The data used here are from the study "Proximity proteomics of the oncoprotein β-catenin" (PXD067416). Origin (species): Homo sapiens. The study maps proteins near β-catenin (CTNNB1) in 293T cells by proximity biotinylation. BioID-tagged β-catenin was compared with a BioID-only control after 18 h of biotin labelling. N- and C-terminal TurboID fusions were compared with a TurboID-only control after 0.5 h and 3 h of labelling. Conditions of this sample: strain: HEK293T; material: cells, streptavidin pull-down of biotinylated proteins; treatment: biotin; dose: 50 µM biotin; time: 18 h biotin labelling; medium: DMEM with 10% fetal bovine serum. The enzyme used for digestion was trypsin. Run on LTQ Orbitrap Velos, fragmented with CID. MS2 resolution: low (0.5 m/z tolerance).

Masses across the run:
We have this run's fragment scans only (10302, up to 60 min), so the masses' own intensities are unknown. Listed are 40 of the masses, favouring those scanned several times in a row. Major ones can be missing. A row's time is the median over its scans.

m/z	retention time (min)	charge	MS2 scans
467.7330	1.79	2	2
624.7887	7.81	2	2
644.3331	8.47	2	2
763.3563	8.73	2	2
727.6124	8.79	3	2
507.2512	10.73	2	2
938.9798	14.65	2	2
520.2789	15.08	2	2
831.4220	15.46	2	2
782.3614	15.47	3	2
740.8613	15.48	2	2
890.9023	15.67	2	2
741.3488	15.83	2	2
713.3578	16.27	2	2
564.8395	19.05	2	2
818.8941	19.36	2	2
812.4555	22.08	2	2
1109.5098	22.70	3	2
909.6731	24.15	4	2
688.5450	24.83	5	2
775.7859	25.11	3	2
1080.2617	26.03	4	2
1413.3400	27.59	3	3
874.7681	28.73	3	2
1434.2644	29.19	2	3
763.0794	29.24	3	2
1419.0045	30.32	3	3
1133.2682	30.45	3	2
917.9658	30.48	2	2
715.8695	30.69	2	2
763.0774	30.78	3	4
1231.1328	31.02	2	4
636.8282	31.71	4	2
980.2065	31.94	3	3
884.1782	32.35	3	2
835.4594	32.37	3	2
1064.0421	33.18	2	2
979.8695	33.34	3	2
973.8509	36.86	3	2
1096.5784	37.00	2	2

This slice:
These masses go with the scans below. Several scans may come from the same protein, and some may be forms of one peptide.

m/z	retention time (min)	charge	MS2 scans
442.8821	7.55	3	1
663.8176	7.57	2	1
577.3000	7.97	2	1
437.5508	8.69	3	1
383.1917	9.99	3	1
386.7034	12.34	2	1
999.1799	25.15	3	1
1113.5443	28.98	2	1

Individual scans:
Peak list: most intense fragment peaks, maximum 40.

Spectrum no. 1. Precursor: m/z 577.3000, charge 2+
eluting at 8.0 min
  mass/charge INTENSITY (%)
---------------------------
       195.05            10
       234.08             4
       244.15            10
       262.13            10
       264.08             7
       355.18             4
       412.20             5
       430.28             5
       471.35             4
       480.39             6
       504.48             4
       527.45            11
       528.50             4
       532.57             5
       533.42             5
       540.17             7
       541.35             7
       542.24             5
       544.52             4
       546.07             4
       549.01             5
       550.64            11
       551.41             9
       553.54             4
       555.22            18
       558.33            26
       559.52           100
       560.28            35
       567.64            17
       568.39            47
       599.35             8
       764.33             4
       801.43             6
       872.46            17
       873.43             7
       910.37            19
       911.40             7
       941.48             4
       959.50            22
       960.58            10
Labelled peaks: b2 (195.05), y2 (244.15), b3-H2O (264.08), y3-NH3 (355.18), a5 (412.20), y4 (471.35), y9++ (480.39), y10++ (549.01), b6 (555.22), precursor-H2O++ (568.39), y5 (599.35), b8-H2O (764.33), y7 (801.43), y8 (872.46), y8 13C (873.43), b9 (910.37), b9 13C (911.40), y9-H2O (941.48), y9 (959.50), y9 13C (960.58)
Proposed sequence: GHSASDKVQPK, 0.99

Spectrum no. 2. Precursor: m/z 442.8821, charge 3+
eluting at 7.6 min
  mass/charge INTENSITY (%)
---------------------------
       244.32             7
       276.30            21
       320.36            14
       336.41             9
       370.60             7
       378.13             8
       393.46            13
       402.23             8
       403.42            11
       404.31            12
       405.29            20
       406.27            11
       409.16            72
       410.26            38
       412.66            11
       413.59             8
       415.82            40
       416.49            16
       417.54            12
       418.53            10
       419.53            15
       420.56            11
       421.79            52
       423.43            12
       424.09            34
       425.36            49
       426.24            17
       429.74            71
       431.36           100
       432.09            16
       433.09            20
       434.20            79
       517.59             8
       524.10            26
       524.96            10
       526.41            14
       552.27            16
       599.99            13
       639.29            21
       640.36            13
Labelled peaks: y2 (276.30), y5++ (320.36), y3 (405.29), b9++ (526.41), y4 (552.27), y10++ (599.99), y5 (639.29)
Proposed sequence: KKESTNSM(+15.99)ETR, 0.90

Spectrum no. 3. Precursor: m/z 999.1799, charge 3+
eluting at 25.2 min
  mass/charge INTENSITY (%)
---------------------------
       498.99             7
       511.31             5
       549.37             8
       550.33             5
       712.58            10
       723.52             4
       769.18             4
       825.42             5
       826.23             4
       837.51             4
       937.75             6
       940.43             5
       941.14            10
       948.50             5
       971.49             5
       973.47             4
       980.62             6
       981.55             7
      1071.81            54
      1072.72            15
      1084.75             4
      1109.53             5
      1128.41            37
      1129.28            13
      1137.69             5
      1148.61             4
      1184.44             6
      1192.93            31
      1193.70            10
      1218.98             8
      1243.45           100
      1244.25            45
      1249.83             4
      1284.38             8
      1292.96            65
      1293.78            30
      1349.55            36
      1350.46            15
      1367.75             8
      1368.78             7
Labelled peaks: y8++ (498.99), b5 (511.31), y13++ (712.58), b7-H2O (723.52), y14++ (769.18), y15++ (825.42), b8-NH3 (837.51), y25+++ (937.75), y17++ (940.43), y19++ (1071.81), y9 (1109.53), y20++ (1128.41), y21++ (1192.93), y22++ (1243.45), y23++ (1292.96), y24++ (1349.55)
Proposed sequence: ANILVTELFDTELIGEGALPSYEHAHR, 0.90

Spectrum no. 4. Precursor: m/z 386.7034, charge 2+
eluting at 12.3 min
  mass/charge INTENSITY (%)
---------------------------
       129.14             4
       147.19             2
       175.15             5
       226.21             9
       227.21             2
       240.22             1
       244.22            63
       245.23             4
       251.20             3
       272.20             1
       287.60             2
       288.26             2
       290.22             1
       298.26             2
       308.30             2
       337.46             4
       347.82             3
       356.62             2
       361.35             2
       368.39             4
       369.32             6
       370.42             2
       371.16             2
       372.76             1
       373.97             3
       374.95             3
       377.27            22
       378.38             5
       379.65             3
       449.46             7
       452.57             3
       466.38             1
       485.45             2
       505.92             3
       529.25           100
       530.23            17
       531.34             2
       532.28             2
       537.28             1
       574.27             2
Labelled peaks: y1-H2O (129.14), b2-H2O or y2-H2O (226.21), y2 or b2 (244.22), precursor-H2O++ (377.27), y5 or b5 (529.25)
Proposed sequence: GWSTPPK, 0.55 or KDMGPPK, 0.05
More than one peptide fits the precursor and some of the fragments.

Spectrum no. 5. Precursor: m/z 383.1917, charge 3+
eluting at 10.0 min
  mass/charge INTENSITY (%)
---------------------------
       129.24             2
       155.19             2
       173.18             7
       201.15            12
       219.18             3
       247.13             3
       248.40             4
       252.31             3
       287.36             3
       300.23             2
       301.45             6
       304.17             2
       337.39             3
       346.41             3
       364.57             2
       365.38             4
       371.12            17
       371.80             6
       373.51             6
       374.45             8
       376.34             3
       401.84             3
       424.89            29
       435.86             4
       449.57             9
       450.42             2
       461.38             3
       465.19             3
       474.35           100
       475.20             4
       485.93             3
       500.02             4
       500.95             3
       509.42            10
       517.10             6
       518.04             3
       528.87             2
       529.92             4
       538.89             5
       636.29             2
Labelled peaks: a2 (173.18), b2 (201.15), b3 (300.23), y2 (304.17), y7++ (424.89), y8++ (474.35), y9++ (538.89)
Proposed sequence: AEVGEKTEER, 0.75 or SEEEAQKAQK, 0.20
More than one peptide fits the precursor and some of the fragments.

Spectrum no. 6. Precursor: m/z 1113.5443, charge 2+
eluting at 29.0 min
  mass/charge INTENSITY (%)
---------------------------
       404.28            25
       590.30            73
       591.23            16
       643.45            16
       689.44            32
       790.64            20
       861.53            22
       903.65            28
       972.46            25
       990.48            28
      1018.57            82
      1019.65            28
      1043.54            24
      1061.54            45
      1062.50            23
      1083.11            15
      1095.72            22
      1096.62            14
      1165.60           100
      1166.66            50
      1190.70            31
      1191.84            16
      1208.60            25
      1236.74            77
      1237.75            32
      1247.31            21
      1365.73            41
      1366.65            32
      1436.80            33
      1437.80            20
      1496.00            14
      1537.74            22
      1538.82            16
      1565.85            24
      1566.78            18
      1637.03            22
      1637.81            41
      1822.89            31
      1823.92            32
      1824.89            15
Labelled peaks: y4 (404.28), y6 (590.30), y6 13C (591.23), b6-H2O (643.45), y7 (689.44), b7 (790.64), b8 (861.53), y9 (903.65), b9-H2O (972.46), b9 (990.48), y10 (1018.57), y10 13C (1019.65), b10-H2O (1043.54), b10 (1061.54), b10 13C (1062.50), y11 (1165.60), y11 13C (1166.66), b11-H2O (1190.70), b11-H2O 13C (1191.84), b11 (1208.60), y12 (1236.74), y12 13C (1237.75), y13 (1365.73), y13 13C (1366.65), y14 (1436.80), y14 13C (1437.80), b14 (1537.74), b14 13C (1538.82), y15 (1565.85), y15 13C (1566.78), b17 (1822.89), b17 13C (1823.92)
Proposed sequence: DFIATLEAEAFDDVVGETVGK, 0.99

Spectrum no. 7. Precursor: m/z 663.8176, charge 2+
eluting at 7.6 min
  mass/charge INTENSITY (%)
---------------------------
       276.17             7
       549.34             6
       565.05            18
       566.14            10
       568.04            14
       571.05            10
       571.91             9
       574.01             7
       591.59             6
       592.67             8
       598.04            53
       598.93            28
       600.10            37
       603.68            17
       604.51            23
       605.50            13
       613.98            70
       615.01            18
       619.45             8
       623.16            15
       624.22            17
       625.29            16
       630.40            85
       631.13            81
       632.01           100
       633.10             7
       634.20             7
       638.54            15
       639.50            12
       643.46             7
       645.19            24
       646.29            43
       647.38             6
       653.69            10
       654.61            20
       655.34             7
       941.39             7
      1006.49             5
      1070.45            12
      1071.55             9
Labelled peaks: y2 (276.17), y10++ (600.10), precursor-H2O++ (654.61), y8 (941.39), y9 (1070.45), y9 13C (1071.55)
Proposed sequence: KKESTNSM(+15.99)ETR, 0.90

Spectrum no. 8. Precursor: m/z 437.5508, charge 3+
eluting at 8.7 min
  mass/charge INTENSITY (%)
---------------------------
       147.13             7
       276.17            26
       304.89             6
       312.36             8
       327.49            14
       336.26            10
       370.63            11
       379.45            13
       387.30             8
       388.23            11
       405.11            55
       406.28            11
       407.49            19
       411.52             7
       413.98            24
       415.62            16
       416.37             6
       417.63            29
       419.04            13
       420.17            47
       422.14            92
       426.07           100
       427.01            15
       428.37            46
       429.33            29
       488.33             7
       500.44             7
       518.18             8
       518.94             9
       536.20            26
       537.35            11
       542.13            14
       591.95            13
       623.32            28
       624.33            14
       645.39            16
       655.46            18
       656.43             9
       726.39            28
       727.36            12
Compared with scan 2, the neutral mass is about 15.99 Da lighter. Recurring here: scan 2's y2 and y3. Moved by the same mass, divided by the ion's charge: scan 2's y4 to 536.20, y5 to 623.32, y5++ to 312.36, y10++ to 591.95.
Labelled peaks: y2 (276.17), y5++ (312.36), y3-H2O (387.30), b7++ or y3-NH3 (388.23), y3 (405.11), y3 13C (406.28), y7++ (420.17), b9++ or y4-H2O (518.18), y4 (536.20), y4 13C (537.35), y10++ (591.95), y5 (623.32), y5 13C (624.33)
Proposed sequence: KKESTNSMETR, 0.99

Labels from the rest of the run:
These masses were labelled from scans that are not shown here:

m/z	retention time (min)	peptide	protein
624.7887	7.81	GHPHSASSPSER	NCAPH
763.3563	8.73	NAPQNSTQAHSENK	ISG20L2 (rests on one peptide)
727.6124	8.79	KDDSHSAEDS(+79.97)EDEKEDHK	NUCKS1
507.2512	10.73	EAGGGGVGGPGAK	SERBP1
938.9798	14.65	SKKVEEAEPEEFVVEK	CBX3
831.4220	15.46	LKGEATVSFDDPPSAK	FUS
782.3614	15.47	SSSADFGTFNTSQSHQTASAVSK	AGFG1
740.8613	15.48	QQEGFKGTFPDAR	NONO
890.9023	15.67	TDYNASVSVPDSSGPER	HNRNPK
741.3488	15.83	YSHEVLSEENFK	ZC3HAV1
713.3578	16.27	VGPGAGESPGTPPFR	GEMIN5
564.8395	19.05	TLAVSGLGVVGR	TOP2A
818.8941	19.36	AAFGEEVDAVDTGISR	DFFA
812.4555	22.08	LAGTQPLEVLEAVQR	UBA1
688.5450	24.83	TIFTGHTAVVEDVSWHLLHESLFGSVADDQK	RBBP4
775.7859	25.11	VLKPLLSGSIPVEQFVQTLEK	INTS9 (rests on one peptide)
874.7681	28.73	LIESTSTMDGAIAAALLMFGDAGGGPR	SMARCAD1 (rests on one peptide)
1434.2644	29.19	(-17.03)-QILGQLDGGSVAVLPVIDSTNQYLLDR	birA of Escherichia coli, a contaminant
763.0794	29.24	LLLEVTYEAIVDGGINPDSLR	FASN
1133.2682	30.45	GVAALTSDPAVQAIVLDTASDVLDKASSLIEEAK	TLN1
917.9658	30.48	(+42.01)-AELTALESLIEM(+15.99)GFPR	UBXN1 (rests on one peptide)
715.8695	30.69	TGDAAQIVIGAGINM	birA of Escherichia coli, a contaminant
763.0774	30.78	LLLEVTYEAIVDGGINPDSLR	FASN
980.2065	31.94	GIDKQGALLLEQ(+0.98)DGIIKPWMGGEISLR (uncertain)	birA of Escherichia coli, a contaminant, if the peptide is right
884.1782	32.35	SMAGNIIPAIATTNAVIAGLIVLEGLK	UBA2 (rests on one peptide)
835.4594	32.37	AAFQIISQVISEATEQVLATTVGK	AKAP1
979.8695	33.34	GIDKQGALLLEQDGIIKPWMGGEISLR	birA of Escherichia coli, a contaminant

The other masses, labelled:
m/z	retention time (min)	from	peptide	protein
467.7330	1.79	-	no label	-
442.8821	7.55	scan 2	KKESTNSM(+15.99)ETR	VBP1
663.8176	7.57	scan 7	KKESTNSM(+15.99)ETR	VBP1
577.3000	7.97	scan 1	GHSASDKVQPK	ORC2
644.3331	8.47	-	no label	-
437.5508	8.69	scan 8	KKESTNSMETR	VBP1
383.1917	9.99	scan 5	AEVGEKTEER (uncertain)	TMPO, if the peptide is right
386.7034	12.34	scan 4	GWSTPPK (uncertain)	-
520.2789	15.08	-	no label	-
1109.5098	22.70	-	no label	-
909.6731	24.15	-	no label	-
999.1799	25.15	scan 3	ANILVTELFDTELIGEGALPSYEHAHR	PRMT7
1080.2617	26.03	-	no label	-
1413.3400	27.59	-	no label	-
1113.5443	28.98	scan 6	DFIATLEAEAFDDVVGETVGK	MAP4
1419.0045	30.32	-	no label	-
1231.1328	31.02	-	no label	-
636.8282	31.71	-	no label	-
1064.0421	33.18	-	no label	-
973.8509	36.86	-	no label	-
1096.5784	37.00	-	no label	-